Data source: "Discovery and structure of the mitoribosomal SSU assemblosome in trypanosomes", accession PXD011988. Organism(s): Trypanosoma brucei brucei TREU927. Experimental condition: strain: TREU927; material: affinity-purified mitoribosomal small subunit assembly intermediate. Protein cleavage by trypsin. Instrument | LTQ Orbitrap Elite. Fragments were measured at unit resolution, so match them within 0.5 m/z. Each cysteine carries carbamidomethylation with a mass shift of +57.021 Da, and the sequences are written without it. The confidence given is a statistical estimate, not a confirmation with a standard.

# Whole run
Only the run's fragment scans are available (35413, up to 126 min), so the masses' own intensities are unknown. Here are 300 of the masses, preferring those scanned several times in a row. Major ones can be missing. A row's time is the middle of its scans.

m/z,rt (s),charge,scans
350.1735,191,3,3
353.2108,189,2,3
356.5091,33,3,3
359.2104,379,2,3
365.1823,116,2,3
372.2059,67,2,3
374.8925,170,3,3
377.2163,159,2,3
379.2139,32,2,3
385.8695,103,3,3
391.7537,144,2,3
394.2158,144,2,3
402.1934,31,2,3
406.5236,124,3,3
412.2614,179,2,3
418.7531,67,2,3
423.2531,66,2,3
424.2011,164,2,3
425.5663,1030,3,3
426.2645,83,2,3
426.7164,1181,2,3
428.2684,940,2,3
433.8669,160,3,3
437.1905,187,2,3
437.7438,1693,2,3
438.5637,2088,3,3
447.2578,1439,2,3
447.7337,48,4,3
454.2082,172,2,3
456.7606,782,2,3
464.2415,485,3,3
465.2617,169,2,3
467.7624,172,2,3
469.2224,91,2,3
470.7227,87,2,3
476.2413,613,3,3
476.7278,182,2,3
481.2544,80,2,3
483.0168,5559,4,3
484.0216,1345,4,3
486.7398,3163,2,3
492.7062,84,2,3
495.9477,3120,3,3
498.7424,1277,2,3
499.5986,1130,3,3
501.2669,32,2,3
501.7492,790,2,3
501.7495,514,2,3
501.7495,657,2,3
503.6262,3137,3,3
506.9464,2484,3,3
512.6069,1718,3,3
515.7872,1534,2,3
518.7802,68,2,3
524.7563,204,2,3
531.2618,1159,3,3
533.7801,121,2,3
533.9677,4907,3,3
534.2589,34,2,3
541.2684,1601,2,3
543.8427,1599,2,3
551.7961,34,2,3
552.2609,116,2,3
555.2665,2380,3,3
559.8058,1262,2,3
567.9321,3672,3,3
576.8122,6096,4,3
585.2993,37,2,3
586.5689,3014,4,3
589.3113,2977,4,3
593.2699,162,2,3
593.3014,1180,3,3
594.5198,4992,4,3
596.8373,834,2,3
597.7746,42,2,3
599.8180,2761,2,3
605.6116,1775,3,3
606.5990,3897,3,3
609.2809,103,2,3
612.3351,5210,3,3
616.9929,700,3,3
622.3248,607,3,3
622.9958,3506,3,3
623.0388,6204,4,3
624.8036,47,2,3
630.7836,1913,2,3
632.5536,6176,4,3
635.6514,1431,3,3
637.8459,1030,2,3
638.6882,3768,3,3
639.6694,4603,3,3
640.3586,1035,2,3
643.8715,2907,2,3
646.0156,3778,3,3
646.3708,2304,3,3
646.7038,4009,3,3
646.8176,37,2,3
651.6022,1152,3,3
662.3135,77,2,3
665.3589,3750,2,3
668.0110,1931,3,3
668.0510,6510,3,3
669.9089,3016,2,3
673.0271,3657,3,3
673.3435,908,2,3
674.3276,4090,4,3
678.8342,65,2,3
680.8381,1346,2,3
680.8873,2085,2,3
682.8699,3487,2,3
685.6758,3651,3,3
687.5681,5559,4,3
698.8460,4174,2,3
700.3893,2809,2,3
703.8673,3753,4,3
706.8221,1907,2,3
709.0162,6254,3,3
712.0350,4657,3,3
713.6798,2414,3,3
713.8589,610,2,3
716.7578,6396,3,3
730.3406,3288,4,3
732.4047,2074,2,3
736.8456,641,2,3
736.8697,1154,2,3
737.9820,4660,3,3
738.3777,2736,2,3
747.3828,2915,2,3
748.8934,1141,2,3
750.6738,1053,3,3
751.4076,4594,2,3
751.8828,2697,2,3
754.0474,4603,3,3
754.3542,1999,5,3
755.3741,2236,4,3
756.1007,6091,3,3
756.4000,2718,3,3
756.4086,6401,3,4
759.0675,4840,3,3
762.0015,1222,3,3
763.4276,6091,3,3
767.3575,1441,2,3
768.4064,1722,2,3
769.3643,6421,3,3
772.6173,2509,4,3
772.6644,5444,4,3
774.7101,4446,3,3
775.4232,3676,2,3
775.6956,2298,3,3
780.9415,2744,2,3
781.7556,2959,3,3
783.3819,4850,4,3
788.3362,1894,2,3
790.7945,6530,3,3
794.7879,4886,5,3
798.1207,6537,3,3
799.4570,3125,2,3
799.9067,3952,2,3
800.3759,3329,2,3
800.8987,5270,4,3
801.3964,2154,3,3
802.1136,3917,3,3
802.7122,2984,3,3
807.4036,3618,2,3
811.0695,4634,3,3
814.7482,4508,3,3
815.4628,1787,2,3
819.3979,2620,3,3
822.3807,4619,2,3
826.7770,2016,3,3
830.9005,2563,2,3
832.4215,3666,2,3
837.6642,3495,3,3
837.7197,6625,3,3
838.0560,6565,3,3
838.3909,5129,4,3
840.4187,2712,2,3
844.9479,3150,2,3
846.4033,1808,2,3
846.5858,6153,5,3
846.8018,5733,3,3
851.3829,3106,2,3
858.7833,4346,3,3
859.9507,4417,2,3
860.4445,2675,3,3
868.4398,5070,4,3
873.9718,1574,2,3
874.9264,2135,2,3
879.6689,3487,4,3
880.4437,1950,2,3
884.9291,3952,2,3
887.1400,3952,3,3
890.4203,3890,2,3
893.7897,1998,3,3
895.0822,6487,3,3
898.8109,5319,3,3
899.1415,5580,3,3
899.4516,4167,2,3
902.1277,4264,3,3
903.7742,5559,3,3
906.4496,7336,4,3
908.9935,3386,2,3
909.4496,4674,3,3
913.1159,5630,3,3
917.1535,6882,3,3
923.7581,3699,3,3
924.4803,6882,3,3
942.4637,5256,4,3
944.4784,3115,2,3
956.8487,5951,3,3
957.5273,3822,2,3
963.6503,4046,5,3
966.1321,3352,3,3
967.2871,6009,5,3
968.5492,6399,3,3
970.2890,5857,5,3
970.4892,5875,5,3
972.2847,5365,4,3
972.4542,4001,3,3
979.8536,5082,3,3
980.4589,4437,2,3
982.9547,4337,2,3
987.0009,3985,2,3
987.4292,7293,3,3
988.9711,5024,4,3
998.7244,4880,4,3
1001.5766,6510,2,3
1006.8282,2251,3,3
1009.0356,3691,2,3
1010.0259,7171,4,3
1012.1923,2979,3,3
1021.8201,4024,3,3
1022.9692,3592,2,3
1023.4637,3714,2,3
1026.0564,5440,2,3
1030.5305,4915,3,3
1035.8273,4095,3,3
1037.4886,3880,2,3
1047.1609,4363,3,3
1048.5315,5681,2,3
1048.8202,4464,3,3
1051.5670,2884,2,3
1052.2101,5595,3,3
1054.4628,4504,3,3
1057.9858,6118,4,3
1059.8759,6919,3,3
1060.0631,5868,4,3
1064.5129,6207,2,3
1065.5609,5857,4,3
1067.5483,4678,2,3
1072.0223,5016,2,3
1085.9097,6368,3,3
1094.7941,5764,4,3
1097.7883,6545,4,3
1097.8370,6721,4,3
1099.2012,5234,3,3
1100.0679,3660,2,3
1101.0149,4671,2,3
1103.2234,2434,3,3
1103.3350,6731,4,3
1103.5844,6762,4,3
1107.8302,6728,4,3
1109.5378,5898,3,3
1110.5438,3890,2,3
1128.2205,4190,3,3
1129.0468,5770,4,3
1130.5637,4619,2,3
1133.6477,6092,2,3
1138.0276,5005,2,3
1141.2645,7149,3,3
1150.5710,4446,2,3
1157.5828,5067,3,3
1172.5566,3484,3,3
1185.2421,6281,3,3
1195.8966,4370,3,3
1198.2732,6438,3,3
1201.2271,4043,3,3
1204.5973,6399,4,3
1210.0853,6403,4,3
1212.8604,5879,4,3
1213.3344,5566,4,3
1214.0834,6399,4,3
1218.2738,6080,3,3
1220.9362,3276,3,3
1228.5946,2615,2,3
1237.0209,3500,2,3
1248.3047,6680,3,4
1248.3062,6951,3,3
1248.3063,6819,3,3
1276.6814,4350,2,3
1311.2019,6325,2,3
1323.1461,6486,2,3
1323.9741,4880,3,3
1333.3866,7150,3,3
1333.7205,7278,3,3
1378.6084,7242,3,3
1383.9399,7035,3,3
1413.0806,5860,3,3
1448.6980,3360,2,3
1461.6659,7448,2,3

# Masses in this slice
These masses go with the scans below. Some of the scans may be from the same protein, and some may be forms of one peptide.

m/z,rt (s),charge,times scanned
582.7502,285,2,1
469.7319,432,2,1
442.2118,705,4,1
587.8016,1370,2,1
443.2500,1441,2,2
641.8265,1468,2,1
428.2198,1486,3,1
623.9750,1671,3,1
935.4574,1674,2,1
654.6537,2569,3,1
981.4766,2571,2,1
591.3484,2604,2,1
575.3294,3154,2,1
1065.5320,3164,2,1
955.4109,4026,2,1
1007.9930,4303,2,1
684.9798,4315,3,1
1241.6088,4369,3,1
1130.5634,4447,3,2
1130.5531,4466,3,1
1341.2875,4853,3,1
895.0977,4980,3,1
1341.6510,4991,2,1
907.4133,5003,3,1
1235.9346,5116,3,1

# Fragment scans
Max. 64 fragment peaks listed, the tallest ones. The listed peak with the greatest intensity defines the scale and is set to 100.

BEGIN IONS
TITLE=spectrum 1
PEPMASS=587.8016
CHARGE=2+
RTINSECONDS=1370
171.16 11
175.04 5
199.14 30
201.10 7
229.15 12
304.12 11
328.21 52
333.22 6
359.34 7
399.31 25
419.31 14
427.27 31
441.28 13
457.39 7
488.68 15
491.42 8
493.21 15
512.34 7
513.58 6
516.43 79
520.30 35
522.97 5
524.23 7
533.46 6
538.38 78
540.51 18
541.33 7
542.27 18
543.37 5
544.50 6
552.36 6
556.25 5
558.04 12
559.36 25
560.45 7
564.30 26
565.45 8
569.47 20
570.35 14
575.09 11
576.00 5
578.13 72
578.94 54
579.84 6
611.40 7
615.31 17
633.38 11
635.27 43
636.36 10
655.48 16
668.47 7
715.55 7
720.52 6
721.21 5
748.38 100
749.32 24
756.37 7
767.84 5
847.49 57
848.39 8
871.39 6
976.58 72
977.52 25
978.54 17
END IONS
Sequence: VVEVDITDER (prob. 99%)
Annotated peaks:
- 175.04: y1 +R
- 304.12: y2 +E
- 419.31: y3 +D
- 520.30: y4 +T
- 633.38: y5 +I
- 748.38: y6 +D
- 847.49: y7 +V
- 976.58: y8 +E
- 488.68: y8^2
- 538.38: y9^2 +V
- 199.14: b2 +VV
- 328.21: b3 +E
- 427.27: b4 +V
- 542.27: b5 +D
- 655.48: b6 +I
- 756.37: b7 +T
- 871.39: b8 +D
- 615.31: y5-18
- 524.23: b5-18
- 171.16: a2
- 399.31: a4
- 543.37: b5+i
- 749.32: y6+i
- 848.39: y7+i
- 977.52: y8+i

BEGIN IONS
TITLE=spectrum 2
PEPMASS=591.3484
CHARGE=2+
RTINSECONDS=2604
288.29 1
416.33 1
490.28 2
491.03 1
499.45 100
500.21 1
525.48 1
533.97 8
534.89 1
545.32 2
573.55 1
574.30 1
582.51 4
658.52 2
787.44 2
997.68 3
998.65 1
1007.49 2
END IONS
Sequence: LAPLELEQLR (prob. 99%)
Annotated peaks:
- 288.29: y2 +LR
- 416.33: y3 +Q
- 545.32: y4 +E
- 658.52: y5 +L
- 787.44: y6 +E
- 997.68: y8 +PL
- 499.45: y8^2
- 1007.49: b9
- 582.51: precursor-18^2
- 998.65: y8+i

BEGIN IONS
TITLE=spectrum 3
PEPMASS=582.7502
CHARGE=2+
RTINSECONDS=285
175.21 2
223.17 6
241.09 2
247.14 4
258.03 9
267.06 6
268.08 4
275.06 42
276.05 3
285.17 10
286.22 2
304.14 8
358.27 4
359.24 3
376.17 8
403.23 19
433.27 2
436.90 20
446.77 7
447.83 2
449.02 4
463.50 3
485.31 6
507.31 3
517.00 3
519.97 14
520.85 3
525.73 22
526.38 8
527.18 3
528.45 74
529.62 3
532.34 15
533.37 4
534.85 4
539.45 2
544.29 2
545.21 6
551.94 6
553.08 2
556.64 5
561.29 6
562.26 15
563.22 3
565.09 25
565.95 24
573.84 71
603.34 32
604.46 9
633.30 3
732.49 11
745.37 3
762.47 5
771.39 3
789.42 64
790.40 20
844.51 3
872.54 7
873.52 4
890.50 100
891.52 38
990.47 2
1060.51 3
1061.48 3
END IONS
Sequence: NCTGEAEVER (prob. 99%)
Annotated peaks:
- 175.21: y1 +R
- 304.14: y2 +E
- 403.23: y3 +V
- 532.34: y4 +E
- 603.34: y5 +A
- 732.49: y6 +E
- 789.42: y7 +G
- 890.50: y8 +T
- 525.73: y9^2 +C
- 275.06: b2 +NC
- 376.17: b3 +T
- 433.27: b4 +G
- 562.26: b5 +E
- 633.30: b6 +A
- 990.47: b9 +EVE
- 771.39: y7-18
- 872.54: y8-18
- 436.90: y8-18^2
- 258.03: b2-17
- 544.29: b5-18
- 545.21: b5-17
- 745.37: b7-17
- 247.14: a2
- 573.84: precursor-18^2
- 533.37: y4+i
- 563.22: b5+i
- 604.46: y5+i
- 790.40: y7+i
- 891.52: y8+i

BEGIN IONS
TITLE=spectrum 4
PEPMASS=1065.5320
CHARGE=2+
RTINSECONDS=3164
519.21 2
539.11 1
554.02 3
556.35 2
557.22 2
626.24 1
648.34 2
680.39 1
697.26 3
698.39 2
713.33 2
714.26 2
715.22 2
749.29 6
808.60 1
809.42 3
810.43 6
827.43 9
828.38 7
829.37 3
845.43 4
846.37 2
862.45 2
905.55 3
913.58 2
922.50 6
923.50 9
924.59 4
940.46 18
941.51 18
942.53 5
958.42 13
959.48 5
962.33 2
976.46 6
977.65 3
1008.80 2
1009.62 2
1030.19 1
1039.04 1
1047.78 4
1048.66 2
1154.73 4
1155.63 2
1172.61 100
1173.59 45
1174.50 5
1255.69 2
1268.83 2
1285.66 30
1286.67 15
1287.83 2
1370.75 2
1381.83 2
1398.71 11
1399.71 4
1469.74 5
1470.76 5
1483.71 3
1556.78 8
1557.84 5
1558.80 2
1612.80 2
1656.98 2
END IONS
Sequence: NSEGSVSALLPVNLTENEEK (prob. 99%)
Annotated peaks:
- 519.21: y4
- 749.29: y6 +TE
- 862.45: y7 +L
- 976.46: y8 +N
- 1172.61: y10 +PV
- 1285.66: y11 +L
- 1398.71: y12 +L
- 1469.74: y13 +A
- 1556.78: y14 +S
- 958.42: b10
- 714.26: b8-18
- 827.43: b9-18
- 940.46: b10-18
- 941.51: b10-17
- 942.53: b10-17+i
- 977.65: y8+i
- 1173.59: y10+i
- 1286.67: y11+i
- 1399.71: y12+i
- 1470.76: y13+i
- 1557.84: y14+i

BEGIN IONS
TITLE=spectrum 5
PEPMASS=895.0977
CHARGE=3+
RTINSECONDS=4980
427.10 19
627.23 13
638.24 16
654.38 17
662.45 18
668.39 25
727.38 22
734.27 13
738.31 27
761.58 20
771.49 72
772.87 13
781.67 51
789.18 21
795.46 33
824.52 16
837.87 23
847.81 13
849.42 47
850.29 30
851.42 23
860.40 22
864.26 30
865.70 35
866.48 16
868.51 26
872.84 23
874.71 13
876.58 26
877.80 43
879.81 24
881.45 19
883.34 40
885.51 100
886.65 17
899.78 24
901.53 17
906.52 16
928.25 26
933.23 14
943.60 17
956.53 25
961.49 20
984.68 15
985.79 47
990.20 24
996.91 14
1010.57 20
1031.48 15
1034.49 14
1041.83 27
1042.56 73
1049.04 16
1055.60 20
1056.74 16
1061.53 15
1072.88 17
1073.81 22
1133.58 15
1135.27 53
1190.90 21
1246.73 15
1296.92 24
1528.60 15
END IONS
Sequence: MAEASTLGSLFEQFDAVNPDAALER isolated at M+1 (prob. 90%)
Annotated peaks:
- 771.49: y7
- 885.51: y8 +N
- 984.68: y9 +V
- 1055.60: y10 +A
- 990.20: y18^2
- 899.78: b17^2
- 956.53: b18^2 +N
- 1133.58: b22^2
- 868.51: y8-17
- 961.49: b10 or y17^2
- 886.65: y8+i
- 1056.74: y10+i

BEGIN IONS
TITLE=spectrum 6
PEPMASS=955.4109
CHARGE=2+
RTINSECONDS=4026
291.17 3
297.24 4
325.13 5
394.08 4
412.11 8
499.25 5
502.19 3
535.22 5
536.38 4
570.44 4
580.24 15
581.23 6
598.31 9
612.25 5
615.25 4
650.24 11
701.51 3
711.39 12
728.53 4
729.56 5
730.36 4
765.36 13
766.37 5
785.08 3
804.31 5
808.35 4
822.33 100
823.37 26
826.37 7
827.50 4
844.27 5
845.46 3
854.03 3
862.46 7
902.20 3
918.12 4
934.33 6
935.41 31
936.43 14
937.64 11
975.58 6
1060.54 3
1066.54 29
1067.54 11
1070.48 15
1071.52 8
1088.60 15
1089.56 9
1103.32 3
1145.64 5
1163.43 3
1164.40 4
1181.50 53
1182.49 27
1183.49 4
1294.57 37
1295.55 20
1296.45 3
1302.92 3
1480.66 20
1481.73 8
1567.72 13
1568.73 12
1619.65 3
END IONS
Sequence: EGGVSWLDMLGDDEDSGK (prob. 99%)
Annotated peaks:
- 291.17: y3 +SGK
- 535.22: y5 +ED
- 650.24: y6 +D
- 765.36: y7 +D
- 822.33: y8 +G
- 935.41: y9 +L
- 1066.54: y10 +M
- 1181.50: y11 +D
- 1294.57: y12 +L
- 1480.66: y13 +W
- 1567.72: y14 +S
- 862.46: y16^2 +GV
- 844.27: b8
- 975.58: b9 +M
- 1088.60: b10 +L
- 1145.64: b11 +G
- 1619.65: b15
- 804.31: y8-18
- 1163.43: y11-18
- 1164.40: y11-17
- 325.13: b4-18
- 412.11: b5-18
- 598.31: b6-18
- 711.39: b7-18
- 826.37: b8-18
- 1070.48: b10-18
- 701.51: a7
- 1060.54: a10
- 766.37: y7+i
- 823.37: y8+i
- 827.50: b8-18+i
- 845.46: b8+i
- 936.43: y9+i
- 1067.54: y10+i
- 1071.52: b10-18+i
- 1089.56: b10+i
- 1182.49: y11+i
- 1295.55: y12+i
- 1481.73: y13+i
- 1568.73: y14+i

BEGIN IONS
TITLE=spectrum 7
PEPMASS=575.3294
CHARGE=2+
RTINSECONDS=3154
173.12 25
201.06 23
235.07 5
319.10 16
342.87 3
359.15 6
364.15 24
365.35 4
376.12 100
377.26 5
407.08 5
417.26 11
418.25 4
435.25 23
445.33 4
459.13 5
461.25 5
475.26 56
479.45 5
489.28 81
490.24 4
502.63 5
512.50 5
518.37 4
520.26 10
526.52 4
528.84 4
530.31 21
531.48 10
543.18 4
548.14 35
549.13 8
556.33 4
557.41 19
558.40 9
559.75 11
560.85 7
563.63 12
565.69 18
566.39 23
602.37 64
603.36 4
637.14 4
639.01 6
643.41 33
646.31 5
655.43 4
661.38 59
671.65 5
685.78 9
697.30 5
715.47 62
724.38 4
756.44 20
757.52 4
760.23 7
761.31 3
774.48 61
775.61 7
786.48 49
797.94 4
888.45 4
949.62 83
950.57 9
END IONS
Sequence: SLYALLLNDK (prob. 99%)
Annotated peaks:
- 376.12: y3 +NDK
- 489.28: y4 +L
- 602.37: y5 +L
- 715.47: y6 +L
- 786.48: y7 +A
- 949.62: y8 +Y
- 475.26: y8^2
- 201.06: b2 +SL
- 364.15: b3 +Y
- 435.25: b4 +A
- 661.38: b6 +LL
- 774.48: b7 +L
- 888.45: b8 +N
- 359.15: y3-17
- 417.26: b4-18
- 530.31: b5-18
- 643.41: b6-18
- 756.44: b7-18
- 173.12: a2
- 566.39: precursor-18^2
- 377.26: y3+i
- 490.24: y4+i
- 531.48: b5-18+i
- 603.36: y5+i
- 757.52: b7-18+i
- 775.61: b7+i
- 950.57: y8+i

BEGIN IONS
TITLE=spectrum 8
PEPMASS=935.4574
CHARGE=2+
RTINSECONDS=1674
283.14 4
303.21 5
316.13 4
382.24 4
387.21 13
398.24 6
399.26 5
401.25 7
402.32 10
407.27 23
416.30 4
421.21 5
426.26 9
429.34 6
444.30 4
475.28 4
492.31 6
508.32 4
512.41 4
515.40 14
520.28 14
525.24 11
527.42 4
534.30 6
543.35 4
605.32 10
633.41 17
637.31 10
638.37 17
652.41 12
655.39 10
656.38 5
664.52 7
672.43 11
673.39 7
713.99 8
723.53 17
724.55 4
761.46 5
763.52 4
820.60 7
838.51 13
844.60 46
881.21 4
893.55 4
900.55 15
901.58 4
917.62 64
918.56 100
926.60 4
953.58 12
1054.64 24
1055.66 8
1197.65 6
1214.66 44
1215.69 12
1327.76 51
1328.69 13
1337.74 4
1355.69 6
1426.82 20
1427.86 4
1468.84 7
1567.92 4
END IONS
Sequence: ETNVVLCTDDAHLVQR (prob. 99%)
Annotated peaks:
- 303.21: y2 +QR
- 402.32: y3 +V
- 515.40: y4 +L
- 652.41: y5 +H
- 723.53: y6 +A
- 838.51: y7 +D
- 953.58: y8 +D
- 1054.64: y9 +T
- 1214.66: y10 +C
- 1327.76: y11 +L
- 664.52: y11^2
- 1426.82: y12 +V
- 713.99: y12^2
- 763.52: y13^2 +V
- 444.30: b4
- 543.35: b5 +V
- 917.62: b8 +LCT
- 1355.69: b12
- 1468.84: b13 +L
- 1567.92: b14 +V
- 1197.65: y10-17
- 655.39: y11-18^2
- 426.26: b4-18
- 525.24: b5-18
- 638.37: b6-18
- 900.55: b8-17
- 1337.74: b12-18
- 416.30: a4
- 926.60: precursor-18^2
- 724.55: y6+i
- 901.58: b8-17+i
- 1055.66: y9+i
- 1215.69: y10+i
- 1328.69: y11+i
- 1427.86: y12+i

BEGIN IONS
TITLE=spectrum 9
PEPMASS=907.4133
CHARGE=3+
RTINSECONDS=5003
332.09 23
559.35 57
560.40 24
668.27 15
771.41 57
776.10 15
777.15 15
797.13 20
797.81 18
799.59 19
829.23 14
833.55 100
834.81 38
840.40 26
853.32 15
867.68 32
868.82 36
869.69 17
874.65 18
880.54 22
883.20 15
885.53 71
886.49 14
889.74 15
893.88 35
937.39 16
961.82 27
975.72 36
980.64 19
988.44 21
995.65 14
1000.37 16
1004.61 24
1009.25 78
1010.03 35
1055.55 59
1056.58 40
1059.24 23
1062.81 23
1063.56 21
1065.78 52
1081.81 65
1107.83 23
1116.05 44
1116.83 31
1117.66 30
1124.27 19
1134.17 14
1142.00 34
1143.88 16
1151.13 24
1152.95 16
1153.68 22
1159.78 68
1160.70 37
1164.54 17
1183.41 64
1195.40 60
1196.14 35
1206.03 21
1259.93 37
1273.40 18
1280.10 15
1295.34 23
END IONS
Sequence: MAEASTLGSLFEQFDAVNPDAALER with a potassium ion in place of a proton (+37.956 Da) (unlocalised) (prob. 90%)
Annotated peaks:
- 559.35: y5
- 771.41: y7 +PD
- 885.53: y8 +N
- 1055.55: y10 +AV
- 880.54: y15^2
- 937.39: y16^2 +L
- 980.64: y17^2 +S
- 1009.25: y18^2 +G
- 1065.78: y19^2 +L
- 1116.05: y20^2 +T
- 1159.78: y21^2 +S
- 1195.40: y22^2 +A
- 1259.93: y23^2 +E
- 1295.34: y24^2 +A
- 332.09: b3 +MAE
- 776.10: b14^2
- 833.55: b15^2 +D
- 868.82: b16^2 +A
- 975.72: b18^2 +VN
- 1081.81: b20^2 +PD
- 1152.95: b22^2 +AA
- 560.40: y5+i
- 886.49: y8+i
- 1056.58: y10+i

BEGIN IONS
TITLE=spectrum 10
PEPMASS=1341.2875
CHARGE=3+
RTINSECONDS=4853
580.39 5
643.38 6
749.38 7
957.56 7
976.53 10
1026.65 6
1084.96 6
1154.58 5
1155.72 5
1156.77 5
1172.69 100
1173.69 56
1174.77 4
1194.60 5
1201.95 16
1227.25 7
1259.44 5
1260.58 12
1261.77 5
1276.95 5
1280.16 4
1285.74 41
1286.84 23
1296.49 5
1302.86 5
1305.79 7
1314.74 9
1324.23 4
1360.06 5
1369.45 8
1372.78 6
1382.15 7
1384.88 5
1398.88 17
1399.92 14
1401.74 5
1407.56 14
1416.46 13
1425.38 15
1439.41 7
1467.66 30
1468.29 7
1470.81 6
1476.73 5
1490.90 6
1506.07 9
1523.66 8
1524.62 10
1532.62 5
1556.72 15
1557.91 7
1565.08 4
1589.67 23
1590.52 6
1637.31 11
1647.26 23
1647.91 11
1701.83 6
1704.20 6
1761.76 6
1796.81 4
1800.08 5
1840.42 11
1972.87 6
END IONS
Compared with scan 4, the neutral mass is about 1891.79 Da heavier. Shared peaks include that scan's y6, y8, y10, y11, y12 and y14.
Sequence: EGGVSWLDMLGDDEDSGKN(+0.98)SEGSVSALLPVNLTENEEK (prob. 85%)
Annotated peaks:
- 749.38: y6
- 976.53: y8 +NL
- 1172.69: y10 +PV
- 1285.74: y11 +L
- 643.38: y11^2
- 1398.88: y12 +L
- 1556.72: y14 +SA
- 1800.08: y17 +GSV
- 1201.95: y23^2
- 1324.23: y25^2 +ED
- 1439.41: y27^2 +DD
- 1467.66: y28^2 +G
- 1524.62: y29^2 +L
- 1589.67: y30^2 +M
- 1647.26: y31^2 +D
- 1796.81: y33^2 +WL
- 1840.42: y34^2 +S
- 1260.58: b12
- 1369.45: b27^2
- 1523.66: b30^2 +LPV
- 1637.31: b32^2 +NL
- 1154.58: y10-18
- 1372.78: y26-18^2
- 957.56: b9-18
- 1476.73: a14
- 1155.72: y10-18+i
- 1173.69: y10+i
- 1261.77: b12+i
- 1286.84: y11+i
- 1399.92: y12+i
- 1557.91: y14+i

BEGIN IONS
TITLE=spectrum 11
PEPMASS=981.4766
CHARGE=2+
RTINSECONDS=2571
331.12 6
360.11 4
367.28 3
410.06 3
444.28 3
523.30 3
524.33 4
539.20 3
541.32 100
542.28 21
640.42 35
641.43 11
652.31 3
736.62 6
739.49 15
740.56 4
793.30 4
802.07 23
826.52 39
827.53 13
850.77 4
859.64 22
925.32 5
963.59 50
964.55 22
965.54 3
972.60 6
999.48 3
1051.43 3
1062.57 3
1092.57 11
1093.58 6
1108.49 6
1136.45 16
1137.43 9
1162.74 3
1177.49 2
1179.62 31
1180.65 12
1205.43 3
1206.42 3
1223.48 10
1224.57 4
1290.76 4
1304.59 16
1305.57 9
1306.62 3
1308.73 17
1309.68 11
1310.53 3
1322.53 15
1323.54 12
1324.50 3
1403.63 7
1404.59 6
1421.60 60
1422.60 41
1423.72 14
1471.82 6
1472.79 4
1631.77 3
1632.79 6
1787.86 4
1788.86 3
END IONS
Sequence: LMDMYESEHSVVPIGVR (prob. 99%)
Annotated peaks:
- 331.12: y3 +GVR
- 444.28: y4 +I
- 541.32: y5 +P
- 640.42: y6 +V
- 739.49: y7 +V
- 826.52: y8 +S
- 963.59: y9 +H
- 1092.57: y10 +E
- 1179.62: y11 +S
- 1308.73: y12 +E
- 1471.82: y13 +Y
- 736.62: y13^2
- 802.07: y14^2 +M
- 859.64: y15^2 +D
- 360.11: b3 +LMD
- 999.48: b8
- 1136.45: b9 +H
- 1223.48: b10 +S
- 1322.53: b11 +V
- 1421.60: b12 +V
- 1631.77: b14 +PI
- 1787.86: b16 +GV
- 523.30: y5-18
- 524.33: y5-17
- 1162.74: y11-17
- 1290.76: y12-18
- 1205.43: b10-18
- 1304.59: b11-18
- 1403.63: b12-18
- 1108.49: a9
- 972.60: precursor-18^2
- 542.28: y5+i
- 641.43: y6+i
- 740.56: y7+i
- 827.53: y8+i
- 964.55: y9+i
- 1093.58: y10+i
- 1137.43: b9+i
- 1180.65: y11+i
- 1206.42: b10-18+i
- 1224.57: b10+i
- 1305.57: b11-18+i
- 1309.68: y12+i
- 1323.54: b11+i
- 1404.59: b12-18+i
- 1422.60: b12+i
- 1472.79: y13+i
- 1788.86: b16+i

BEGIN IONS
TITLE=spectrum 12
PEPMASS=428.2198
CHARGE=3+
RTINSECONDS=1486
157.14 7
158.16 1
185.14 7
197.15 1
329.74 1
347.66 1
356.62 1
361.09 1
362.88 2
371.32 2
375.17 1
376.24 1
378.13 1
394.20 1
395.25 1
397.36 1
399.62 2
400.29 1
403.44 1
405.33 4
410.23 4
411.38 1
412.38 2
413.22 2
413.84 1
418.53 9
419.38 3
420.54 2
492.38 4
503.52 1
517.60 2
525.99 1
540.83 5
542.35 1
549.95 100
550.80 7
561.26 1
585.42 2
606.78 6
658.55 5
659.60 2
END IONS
Sequence: ALDEITQHMPK (prob. 90%)
Annotated peaks:
- 371.32: y6^2
- 492.38: y8^2 +EI
- 549.95: y9^2 +D
- 185.14: b2 +AL
- 418.53: y7-18^2
- 540.83: y9-18^2
- 157.14: a2

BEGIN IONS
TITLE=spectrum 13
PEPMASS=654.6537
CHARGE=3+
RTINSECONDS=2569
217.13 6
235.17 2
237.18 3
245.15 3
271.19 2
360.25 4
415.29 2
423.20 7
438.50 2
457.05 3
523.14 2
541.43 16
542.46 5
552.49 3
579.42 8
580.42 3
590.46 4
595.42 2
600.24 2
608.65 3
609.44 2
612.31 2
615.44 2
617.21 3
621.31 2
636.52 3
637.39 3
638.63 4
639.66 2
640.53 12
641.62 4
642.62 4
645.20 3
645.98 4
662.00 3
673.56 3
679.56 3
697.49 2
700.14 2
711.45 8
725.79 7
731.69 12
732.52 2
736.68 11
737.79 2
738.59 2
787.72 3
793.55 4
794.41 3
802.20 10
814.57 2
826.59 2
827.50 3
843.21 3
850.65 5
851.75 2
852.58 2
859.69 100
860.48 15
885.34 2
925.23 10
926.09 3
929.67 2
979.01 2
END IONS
Same neutral mass as scan 11, in a different charge state and at about the same time. Recurring here: scan 11's b3, y5, y6, y8, y13^2, y14^2 and y15^2.
Sequence: LMDMYESEHSVVPIGVR (prob. 99%)
Annotated peaks:
- 541.43: y5
- 640.53: y6 +V
- 826.59: y8 +SV
- 590.46: y11^2 +SEH
- 736.68: y13^2 +YE
- 802.20: y14^2 +M
- 859.69: y15^2 +D
- 925.23: y16^2 +M
- 245.15: b2 +LM
- 360.25: b3 +D
- 612.31: b10^2
- 662.00: b11^2 +V
- 711.45: b12^2 +V
- 217.13: a2
- 542.46: y5+i
- 641.62: y6+i

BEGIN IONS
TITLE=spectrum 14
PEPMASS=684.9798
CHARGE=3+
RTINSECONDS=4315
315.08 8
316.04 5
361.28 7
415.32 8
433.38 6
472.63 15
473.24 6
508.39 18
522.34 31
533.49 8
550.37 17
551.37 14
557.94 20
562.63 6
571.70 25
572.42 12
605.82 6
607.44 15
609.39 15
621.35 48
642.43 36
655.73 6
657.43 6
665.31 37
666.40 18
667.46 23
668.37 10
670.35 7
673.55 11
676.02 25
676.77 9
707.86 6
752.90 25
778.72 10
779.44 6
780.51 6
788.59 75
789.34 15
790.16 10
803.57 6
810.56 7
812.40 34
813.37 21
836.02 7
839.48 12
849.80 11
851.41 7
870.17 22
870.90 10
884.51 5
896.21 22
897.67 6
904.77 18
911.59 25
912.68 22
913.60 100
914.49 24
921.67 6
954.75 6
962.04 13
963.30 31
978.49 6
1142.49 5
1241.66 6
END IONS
Sequence: GAVSYPSEDVVVFDEVFR with a calcium ion in place of two protons (+37.947 Da) (unlocalised) (prob. 40%)
Annotated peaks:
- 550.37: y4
- 665.31: y5 +D
- 812.40: y6 +F
- 911.59: y7 +V
- 788.59: y13^2
- 870.17: y14^2 +Y
- 913.60: y15^2 +S
- 963.30: y16^2 +V
- 315.08: b4
- 472.63: b9^2
- 522.34: b10^2 +V
- 1142.49: b11 +V
- 571.70: b11^2
- 1241.66: b12 +V
- 621.35: b12^2
- 779.44: y13-18^2
- 666.40: y5+i
- 813.37: y6+i

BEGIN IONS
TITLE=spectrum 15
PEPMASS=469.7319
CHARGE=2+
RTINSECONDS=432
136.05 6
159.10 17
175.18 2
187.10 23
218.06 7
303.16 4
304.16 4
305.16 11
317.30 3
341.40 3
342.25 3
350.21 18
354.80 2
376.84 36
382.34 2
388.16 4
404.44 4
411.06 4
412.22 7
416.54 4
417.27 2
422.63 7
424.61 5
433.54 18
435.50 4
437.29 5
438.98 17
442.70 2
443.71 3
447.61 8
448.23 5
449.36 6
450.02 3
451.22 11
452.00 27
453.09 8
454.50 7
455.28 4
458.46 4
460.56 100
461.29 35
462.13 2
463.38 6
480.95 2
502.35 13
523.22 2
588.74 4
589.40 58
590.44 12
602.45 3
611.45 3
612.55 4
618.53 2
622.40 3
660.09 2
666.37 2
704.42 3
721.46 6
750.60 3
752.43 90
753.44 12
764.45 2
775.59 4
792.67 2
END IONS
Sequence: DAYSNAVAK (prob. 99%)
Annotated peaks:
- 317.30: y3 +VAK
- 502.35: y5 +NA
- 589.40: y6 +S
- 752.43: y7 +Y
- 376.84: y7^2
- 187.10: b2 +DA
- 350.21: b3 +Y
- 437.29: b4 +S
- 622.40: b6 +NA
- 721.46: b7 +V
- 704.42: b7-17
- 159.10: a2
- 523.22: a5
- 460.56: precursor-18^2
- 136.05: immonium Y
- 590.44: y6+i
- 753.44: y7+i

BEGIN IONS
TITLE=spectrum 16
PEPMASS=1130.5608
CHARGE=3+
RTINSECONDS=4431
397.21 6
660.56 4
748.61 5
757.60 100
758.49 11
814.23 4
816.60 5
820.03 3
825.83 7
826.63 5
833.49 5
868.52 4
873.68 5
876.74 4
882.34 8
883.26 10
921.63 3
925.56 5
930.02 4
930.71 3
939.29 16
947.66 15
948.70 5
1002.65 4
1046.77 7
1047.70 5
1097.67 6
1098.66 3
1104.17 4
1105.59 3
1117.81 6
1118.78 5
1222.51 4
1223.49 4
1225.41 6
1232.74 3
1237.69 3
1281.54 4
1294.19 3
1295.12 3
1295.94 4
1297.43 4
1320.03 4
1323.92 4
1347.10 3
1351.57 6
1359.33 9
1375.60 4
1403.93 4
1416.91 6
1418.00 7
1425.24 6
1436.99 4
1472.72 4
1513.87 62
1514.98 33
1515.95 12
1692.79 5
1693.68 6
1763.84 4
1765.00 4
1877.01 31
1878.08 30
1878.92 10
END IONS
Sequence: LDISLVGSCQHFDGYALPPSDAVATDITSLAR (prob. 99%)
Annotated peaks:
- 660.56: y6
- 876.74: y8 +TD
- 947.66: y9 +A
- 1046.77: y10 +V
- 1117.81: y11 +A
- 1232.74: y12 +D
- 1416.91: y14 +PS
- 1513.87: y15 +P
- 814.23: y16^2 +L
- 1223.49: y23^2
- 1692.79: b15
- 1763.84: b16 +A
- 882.34: b16^2
- 1877.01: b17 +L
- 939.29: b17^2
- 873.68: b16-18^2
- 948.70: y9+i
- 1047.70: y10+i
- 1118.78: y11+i
- 1418.00: y14+i
- 1514.98: y15+i
- 1693.68: b15+i
- 1765.00: b16+i
- 1878.08: b17+i

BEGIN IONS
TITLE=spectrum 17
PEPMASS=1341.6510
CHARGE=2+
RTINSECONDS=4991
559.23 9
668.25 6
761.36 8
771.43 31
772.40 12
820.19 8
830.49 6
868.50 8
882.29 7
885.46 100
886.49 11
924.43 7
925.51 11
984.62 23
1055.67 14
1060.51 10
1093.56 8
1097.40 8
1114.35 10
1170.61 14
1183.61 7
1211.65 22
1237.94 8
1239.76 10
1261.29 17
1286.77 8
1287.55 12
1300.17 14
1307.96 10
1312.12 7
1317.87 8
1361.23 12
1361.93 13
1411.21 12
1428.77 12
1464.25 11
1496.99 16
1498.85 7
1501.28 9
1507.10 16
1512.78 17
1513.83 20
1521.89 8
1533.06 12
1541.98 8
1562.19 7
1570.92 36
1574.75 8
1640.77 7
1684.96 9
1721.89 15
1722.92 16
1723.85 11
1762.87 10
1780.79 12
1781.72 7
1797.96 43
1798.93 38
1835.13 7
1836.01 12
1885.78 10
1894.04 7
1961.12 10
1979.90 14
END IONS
Compared with scan 9, the neutral mass is about 37.93 Da lighter. Shared peaks include that scan's y7, y8 and y10. Moved by the same mass, divided by the ion's charge: scan 9's y20^2 to 1097.40.
Sequence: MAEASTLGSLFEQFDAVNPDAALER (prob. 90%)
Annotated peaks:
- 771.43: y7
- 885.46: y8 +N
- 984.62: y9 +V
- 1055.67: y10 +A
- 1170.61: y11 +D
- 1317.87: y12 +F
- 1574.75: y14 +EQ
- 1721.89: y15 +F
- 1835.13: y16 +L
- 1097.40: y20^2
- 761.36: b8
- 1512.78: b14
- 1797.96: b17 +DAV
- 868.50: y8-17
- 1428.77: y13-17
- 830.49: b9-18
- 1780.79: b17-17
- 1894.04: b18-18
- 772.40: y7+i
- 886.49: y8+i
- 1513.83: b14+i
- 1722.92: y15+i
- 1781.72: b17-17+i
- 1798.93: b17+i

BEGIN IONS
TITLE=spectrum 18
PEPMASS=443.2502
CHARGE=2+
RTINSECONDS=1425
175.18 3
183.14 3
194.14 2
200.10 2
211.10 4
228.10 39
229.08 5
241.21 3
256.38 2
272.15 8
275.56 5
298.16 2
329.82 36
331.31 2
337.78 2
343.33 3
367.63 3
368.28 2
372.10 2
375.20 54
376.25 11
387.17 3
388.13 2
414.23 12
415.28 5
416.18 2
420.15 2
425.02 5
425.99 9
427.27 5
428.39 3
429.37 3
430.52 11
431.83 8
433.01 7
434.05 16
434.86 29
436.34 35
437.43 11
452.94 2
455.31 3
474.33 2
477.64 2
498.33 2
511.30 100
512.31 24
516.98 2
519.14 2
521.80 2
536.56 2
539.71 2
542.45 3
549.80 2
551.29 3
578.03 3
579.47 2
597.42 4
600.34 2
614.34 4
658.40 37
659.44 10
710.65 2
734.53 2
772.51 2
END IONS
Sequence: LNFPAAPR (prob. 99%)
Annotated peaks:
- 175.18: y1 +R
- 272.15: y2 +P
- 343.33: y3 +A
- 414.23: y4 +A
- 511.30: y5 +P
- 658.40: y6 +F
- 329.82: y6^2
- 772.51: y7 +N
- 228.10: b2 +LN
- 375.20: b3 +F
- 614.34: b6 +PAA
- 211.10: b2-17
- 455.31: b4-17
- 200.10: a2
- 434.05: precursor-18^2
- 376.25: b3+i
- 415.28: y4+i
- 512.31: y5+i
- 659.44: y6+i

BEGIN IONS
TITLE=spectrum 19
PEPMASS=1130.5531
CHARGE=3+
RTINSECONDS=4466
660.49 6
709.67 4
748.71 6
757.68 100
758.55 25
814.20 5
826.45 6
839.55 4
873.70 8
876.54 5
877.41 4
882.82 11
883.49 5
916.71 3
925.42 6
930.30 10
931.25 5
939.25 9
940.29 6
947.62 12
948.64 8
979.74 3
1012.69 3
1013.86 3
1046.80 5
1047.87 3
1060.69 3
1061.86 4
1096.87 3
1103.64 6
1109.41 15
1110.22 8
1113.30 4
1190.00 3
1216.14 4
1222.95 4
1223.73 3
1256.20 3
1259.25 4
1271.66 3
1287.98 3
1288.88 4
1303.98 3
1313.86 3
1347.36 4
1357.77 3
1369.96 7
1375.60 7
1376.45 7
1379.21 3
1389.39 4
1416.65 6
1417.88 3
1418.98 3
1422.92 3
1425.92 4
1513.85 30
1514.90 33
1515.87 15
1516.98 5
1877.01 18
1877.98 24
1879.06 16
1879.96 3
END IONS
Same precursor as scan 16. Recurring here: that scan's b17, b17^2, y6, y8, y9, y10, y15 and y16^2.
Sequence: LDISLVGSCQHFDGYALPPSDAVATDITSLAR (prob. 90%)
Annotated peaks:
- 660.49: y6
- 876.54: y8 +TD
- 947.62: y9 +A
- 1046.80: y10 +V
- 1513.85: y15
- 757.68: y15^2
- 814.20: y16^2 +L
- 1357.77: b12
- 882.82: b16^2
- 1877.01: b17 +L
- 939.25: b17^2
- 930.30: b17-18^2
- 948.64: y9+i
- 1047.87: y10+i
- 1514.90: y15+i
- 1877.98: b17+i

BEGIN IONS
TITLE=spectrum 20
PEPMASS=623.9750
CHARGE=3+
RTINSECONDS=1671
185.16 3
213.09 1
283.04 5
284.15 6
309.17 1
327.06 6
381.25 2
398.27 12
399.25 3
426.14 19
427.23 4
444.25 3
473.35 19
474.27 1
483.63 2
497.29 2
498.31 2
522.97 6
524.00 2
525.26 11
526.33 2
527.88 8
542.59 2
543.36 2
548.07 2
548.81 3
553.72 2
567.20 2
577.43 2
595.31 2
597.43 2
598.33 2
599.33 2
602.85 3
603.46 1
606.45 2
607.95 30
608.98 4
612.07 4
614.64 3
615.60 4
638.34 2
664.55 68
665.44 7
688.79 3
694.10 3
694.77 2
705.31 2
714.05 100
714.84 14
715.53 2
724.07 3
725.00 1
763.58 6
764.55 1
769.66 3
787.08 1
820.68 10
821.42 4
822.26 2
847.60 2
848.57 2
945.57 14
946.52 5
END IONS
The same neutral mass as scan 8, in a different charge state and at about the same time. Shared peaks include that scan's b4, b5, y11^2, y12^2 and y13^2.
Sequence: ETNVVLCTDDAHLVQR (prob. 99%)
Annotated peaks:
- 527.88: y9^2
- 607.95: y10^2 +C
- 664.55: y11^2 +L
- 714.05: y12^2 +V
- 763.58: y13^2 +V
- 820.68: y14^2 +N
- 444.25: b4
- 543.36: b5 +V
- 821.42: y7-17
- 426.14: b4-18
- 525.26: b5-18
- 822.26: y7-17+i

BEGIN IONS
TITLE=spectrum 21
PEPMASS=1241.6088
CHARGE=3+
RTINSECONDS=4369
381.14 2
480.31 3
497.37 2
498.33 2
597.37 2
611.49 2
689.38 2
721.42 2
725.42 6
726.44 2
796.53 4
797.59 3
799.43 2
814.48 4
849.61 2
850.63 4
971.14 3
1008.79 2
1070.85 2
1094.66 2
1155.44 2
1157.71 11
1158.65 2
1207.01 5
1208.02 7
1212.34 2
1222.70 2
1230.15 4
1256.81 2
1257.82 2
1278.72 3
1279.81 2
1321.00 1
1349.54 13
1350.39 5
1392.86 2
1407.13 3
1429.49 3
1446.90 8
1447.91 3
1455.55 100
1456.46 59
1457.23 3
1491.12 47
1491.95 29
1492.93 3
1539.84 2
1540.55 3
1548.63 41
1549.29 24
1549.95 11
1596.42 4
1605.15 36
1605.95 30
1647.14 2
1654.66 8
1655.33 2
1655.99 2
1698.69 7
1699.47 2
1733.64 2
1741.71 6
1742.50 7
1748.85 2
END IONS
Sequence: QISSVLDAPDGEVVSYDEALQEVGKEDQFIASQR (prob. 90%)
Annotated peaks:
- 721.42: y6
- 849.61: y7 +Q
- 1278.72: y11
- 689.38: y12^2 +V
- 1349.54: y24^2
- 1455.55: y26^2 +PD
- 1491.12: y27^2 +A
- 1548.63: y28^2 +D
- 1605.15: y29^2 +L
- 1654.66: y30^2 +V
- 1741.71: y32^2 +SS
- 814.48: b8
- 725.42: b7-18
- 796.53: b8-18
- 1279.81: y11+i

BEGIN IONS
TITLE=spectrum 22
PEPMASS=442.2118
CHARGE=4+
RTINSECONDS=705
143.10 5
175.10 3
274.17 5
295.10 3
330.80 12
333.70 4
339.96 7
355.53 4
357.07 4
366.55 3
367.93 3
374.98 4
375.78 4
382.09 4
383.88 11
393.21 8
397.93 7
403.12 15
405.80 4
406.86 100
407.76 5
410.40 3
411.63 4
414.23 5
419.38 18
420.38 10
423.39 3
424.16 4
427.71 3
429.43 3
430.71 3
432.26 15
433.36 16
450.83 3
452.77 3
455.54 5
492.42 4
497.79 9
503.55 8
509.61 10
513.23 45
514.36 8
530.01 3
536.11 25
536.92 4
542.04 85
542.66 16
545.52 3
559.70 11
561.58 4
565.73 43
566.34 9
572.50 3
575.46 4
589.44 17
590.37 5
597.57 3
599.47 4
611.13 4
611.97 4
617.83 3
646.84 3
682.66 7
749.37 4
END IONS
Sequence: AADSAHLHTLCGEEVR (prob. 99%)
Annotated peaks:
- 175.10: y1 +R
- 274.17: y2 +V
- 403.12: y3 +E
- 749.37: y6 +CGE
- 565.73: y15^3
- 143.10: b2 +AA
- 509.61: b10^2
- 393.21: b8-18^2 or b11^3
- 542.04: y14^3 or y9-18^2
- 589.44: y5 or b11^2

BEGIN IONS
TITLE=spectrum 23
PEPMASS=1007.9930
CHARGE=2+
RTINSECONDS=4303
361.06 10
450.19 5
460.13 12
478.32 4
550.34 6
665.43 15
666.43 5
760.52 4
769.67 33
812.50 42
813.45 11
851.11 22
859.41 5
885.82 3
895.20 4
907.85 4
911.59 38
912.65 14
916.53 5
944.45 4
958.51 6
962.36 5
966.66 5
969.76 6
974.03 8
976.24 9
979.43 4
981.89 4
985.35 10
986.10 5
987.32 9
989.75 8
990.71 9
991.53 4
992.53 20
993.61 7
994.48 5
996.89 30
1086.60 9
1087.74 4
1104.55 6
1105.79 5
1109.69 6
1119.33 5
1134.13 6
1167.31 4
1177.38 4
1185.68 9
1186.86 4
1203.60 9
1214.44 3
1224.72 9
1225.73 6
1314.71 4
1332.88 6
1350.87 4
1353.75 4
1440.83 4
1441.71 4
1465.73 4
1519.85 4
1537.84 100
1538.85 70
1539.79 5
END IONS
Sequence: GAVSYPSEDVVVFDEVFR (prob. 99%)
Annotated peaks:
- 550.34: y4
- 665.43: y5 +D
- 812.50: y6 +F
- 911.59: y7 +V
- 1109.69: y9 +VV
- 1224.72: y10 +D
- 1353.75: y11 +E
- 1440.83: y12 +S
- 1537.84: y13 +P
- 769.67: y13^2
- 851.11: y14^2 +Y
- 478.32: b5
- 1104.55: b11
- 1203.60: b12 +V
- 1350.87: b13 +F
- 1465.73: b14 +D
- 992.53: y8-18
- 1519.85: y13-18
- 1086.60: b11-18
- 1185.68: b12-18
- 1332.88: b13-18
- 666.43: y5+i
- 813.45: y6+i
- 912.65: y7+i
- 1087.74: b11-18+i
- 1186.86: b12-18+i
- 1225.73: y10+i
- 1441.71: y12+i
- 1538.85: y13+i

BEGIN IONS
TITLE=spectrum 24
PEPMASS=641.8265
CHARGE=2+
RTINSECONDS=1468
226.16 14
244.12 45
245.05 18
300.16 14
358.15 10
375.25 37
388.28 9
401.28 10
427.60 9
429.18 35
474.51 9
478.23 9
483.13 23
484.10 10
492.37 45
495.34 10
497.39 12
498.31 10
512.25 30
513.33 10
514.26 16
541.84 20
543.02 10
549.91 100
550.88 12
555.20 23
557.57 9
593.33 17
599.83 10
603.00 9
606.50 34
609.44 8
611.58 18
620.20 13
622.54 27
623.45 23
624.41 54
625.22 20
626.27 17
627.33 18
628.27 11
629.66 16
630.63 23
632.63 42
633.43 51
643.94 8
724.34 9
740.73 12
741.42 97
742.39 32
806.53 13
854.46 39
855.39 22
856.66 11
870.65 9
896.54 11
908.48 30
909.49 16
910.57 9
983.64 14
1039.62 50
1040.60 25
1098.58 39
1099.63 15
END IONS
Sequence: ALDEITQHMPK (prob. 99%)
Annotated peaks:
- 244.12: y2 +PK
- 375.25: y3 +M
- 512.25: y4 +H
- 741.42: y6 +TQ
- 854.46: y7 +I
- 983.64: y8 +E
- 492.37: y8^2
- 1098.58: y9 +D
- 549.91: y9^2
- 606.50: y10^2 +L
- 300.16: b3 +ALD
- 429.18: b4 +E
- 908.48: b8
- 1039.62: b9 +M
- 226.16: y2-18
- 358.15: y3-17
- 724.34: y6-17
- 401.28: a4
- 514.26: a5
- 632.63: precursor-18^2
- 513.33: y4+i
- 742.39: y6+i
- 855.39: y7+i
- 909.49: b8+i
- 1040.60: b9+i
- 1099.63: y9+i

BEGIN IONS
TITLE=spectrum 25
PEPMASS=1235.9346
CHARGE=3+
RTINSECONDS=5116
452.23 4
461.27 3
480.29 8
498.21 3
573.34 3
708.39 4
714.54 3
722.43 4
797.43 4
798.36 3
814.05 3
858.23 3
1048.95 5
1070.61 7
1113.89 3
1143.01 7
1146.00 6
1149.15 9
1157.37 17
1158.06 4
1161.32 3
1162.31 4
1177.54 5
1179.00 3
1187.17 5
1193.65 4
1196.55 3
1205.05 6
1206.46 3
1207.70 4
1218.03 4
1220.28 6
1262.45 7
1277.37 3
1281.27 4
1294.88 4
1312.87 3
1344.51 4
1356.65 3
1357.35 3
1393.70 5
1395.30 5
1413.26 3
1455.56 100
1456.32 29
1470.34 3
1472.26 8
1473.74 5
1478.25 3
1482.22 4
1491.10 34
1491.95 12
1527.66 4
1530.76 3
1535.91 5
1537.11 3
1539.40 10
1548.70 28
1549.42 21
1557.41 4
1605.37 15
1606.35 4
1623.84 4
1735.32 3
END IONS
Compared with scan 21, the neutral mass is about 17.02 Da lighter. Shared peaks include scan 21's y26^2, y27^2 and y28^2. Moved by the same mass: that scan's b8 to 797.43.
Sequence: (-17.03)-QISSVLDAPDGEVVSYDEALQEVGKEDQFIASQR (prob. 60%)
Annotated peaks:
- 461.27: y4
- 1157.37: y20^2
- 1455.56: y26^2
- 1491.10: y27^2 +A
- 1548.70: y28^2 +D
- 498.21: b5
- 797.43: b8 +LDA
- 1393.70: b14
- 1539.40: y28-18^2
- 480.29: b5-18
- 708.39: b7-18
- 1177.54: b12-18
- 798.36: b8+i

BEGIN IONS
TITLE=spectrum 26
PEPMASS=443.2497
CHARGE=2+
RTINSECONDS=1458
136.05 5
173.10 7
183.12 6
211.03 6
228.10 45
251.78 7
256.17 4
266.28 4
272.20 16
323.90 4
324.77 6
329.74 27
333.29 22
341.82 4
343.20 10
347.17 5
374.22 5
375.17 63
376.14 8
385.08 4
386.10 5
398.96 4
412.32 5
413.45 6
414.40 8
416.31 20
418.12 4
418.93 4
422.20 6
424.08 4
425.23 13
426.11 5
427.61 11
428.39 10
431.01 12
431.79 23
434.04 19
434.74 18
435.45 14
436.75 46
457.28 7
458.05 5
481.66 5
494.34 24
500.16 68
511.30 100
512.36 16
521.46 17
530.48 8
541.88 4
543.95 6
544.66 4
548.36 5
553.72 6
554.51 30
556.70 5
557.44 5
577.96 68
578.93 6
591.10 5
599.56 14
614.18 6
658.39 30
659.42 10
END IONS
The same precursor as scan 18. Shared peaks include that scan's b2, b3, y2, y3, y5, y6 and y6^2.
Sequence: LNFPAAPR (prob. 98%)
Annotated peaks:
- 272.20: y2 +PR
- 343.20: y3 +A
- 511.30: y5 +PA
- 658.39: y6 +F
- 329.74: y6^2
- 228.10: b2 +LN
- 375.17: b3 +F
- 211.03: b2-17
- 347.17: a3
- 376.14: b3+i
- 512.36: y5+i
- 659.42: y6+i

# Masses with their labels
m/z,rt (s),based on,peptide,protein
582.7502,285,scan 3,NCTGEAEVER,Tb04.2L9.800
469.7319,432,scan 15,DAYSNAVAK,Tb04.2L9.800
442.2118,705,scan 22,AADSAHLHTLCGEEVR,Tb04.2L9.800
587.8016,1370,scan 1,VVEVDITDER,Tb04.2L9.800
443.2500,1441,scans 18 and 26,LNFPAAPR,Tb04.2L9.800
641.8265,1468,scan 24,ALDEITQHMPK,Tb04.2L9.800
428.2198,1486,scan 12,ALDEITQHMPK,Tb04.2L9.800
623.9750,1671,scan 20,ETNVVLCTDDAHLVQR,Tb04.2L9.800
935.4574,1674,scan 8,ETNVVLCTDDAHLVQR,Tb04.2L9.800
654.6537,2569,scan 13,LMDMYESEHSVVPIGVR,Tb04.2L9.800
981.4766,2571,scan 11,LMDMYESEHSVVPIGVR,Tb04.2L9.800
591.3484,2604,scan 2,LAPLELEQLR,Tb04.2L9.800
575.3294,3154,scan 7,SLYALLLNDK,Tb04.2L9.800
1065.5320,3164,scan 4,NSEGSVSALLPVNLTENEEK,Tb04.2L9.800
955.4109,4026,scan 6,EGGVSWLDMLGDDEDSGK,Tb04.2L9.800
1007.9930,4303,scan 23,GAVSYPSEDVVVFDEVFR,Tb04.2L9.800
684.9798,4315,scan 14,GAVSYPSEDVVVFDEVFR with a calcium ion in place of two protons (+37.947 Da); the site is not settled (only a guess),"Tb04.2L9.800, if the peptide is right"
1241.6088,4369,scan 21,QISSVLDAPDGEVVSYDEALQEVGKEDQFIASQR,Tb04.2L9.800
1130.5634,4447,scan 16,LDISLVGSCQHFDGYALPPSDAVATDITSLAR,Tb04.2L9.800
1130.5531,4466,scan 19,LDISLVGSCQHFDGYALPPSDAVATDITSLAR,Tb04.2L9.800
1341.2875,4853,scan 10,EGGVSWLDMLGDDEDSGKN(+0.98)SEGSVSALLPVNLTENEEK,Tb04.2L9.800
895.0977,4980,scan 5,MAEASTLGSLFEQFDAVNPDAALER isolated at M+1,Tb04.2L9.800
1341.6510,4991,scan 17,MAEASTLGSLFEQFDAVNPDAALER,Tb04.2L9.800
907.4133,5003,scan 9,MAEASTLGSLFEQFDAVNPDAALER with a potassium ion in place of a proton (+37.956 Da); the site is not settled,Tb04.2L9.800
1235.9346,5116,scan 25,(-17.03)-QISSVLDAPDGEVVSYDEALQEVGKEDQFIASQR (uncertain),"Tb04.2L9.800, if the peptide is right"

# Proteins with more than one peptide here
- Scans 1, 2, 3, 4, 5, 6, 7, 8, 9, 10, 11, 12, 13, 15, 16, 17, 18, 19, 20, 21, 22, 23, 24 and 26: 17 peptides of Uncharacterized protein (Tb04.2L9.800, Q581S8). These scans cover residues 467-484, 493-545, 593-626, 629-638, 685-700, 749-756, 768-821, 829-870, 895-904, 936-945 and 951-959 of its 970 residues. Scans 14 and 25 may belong here too.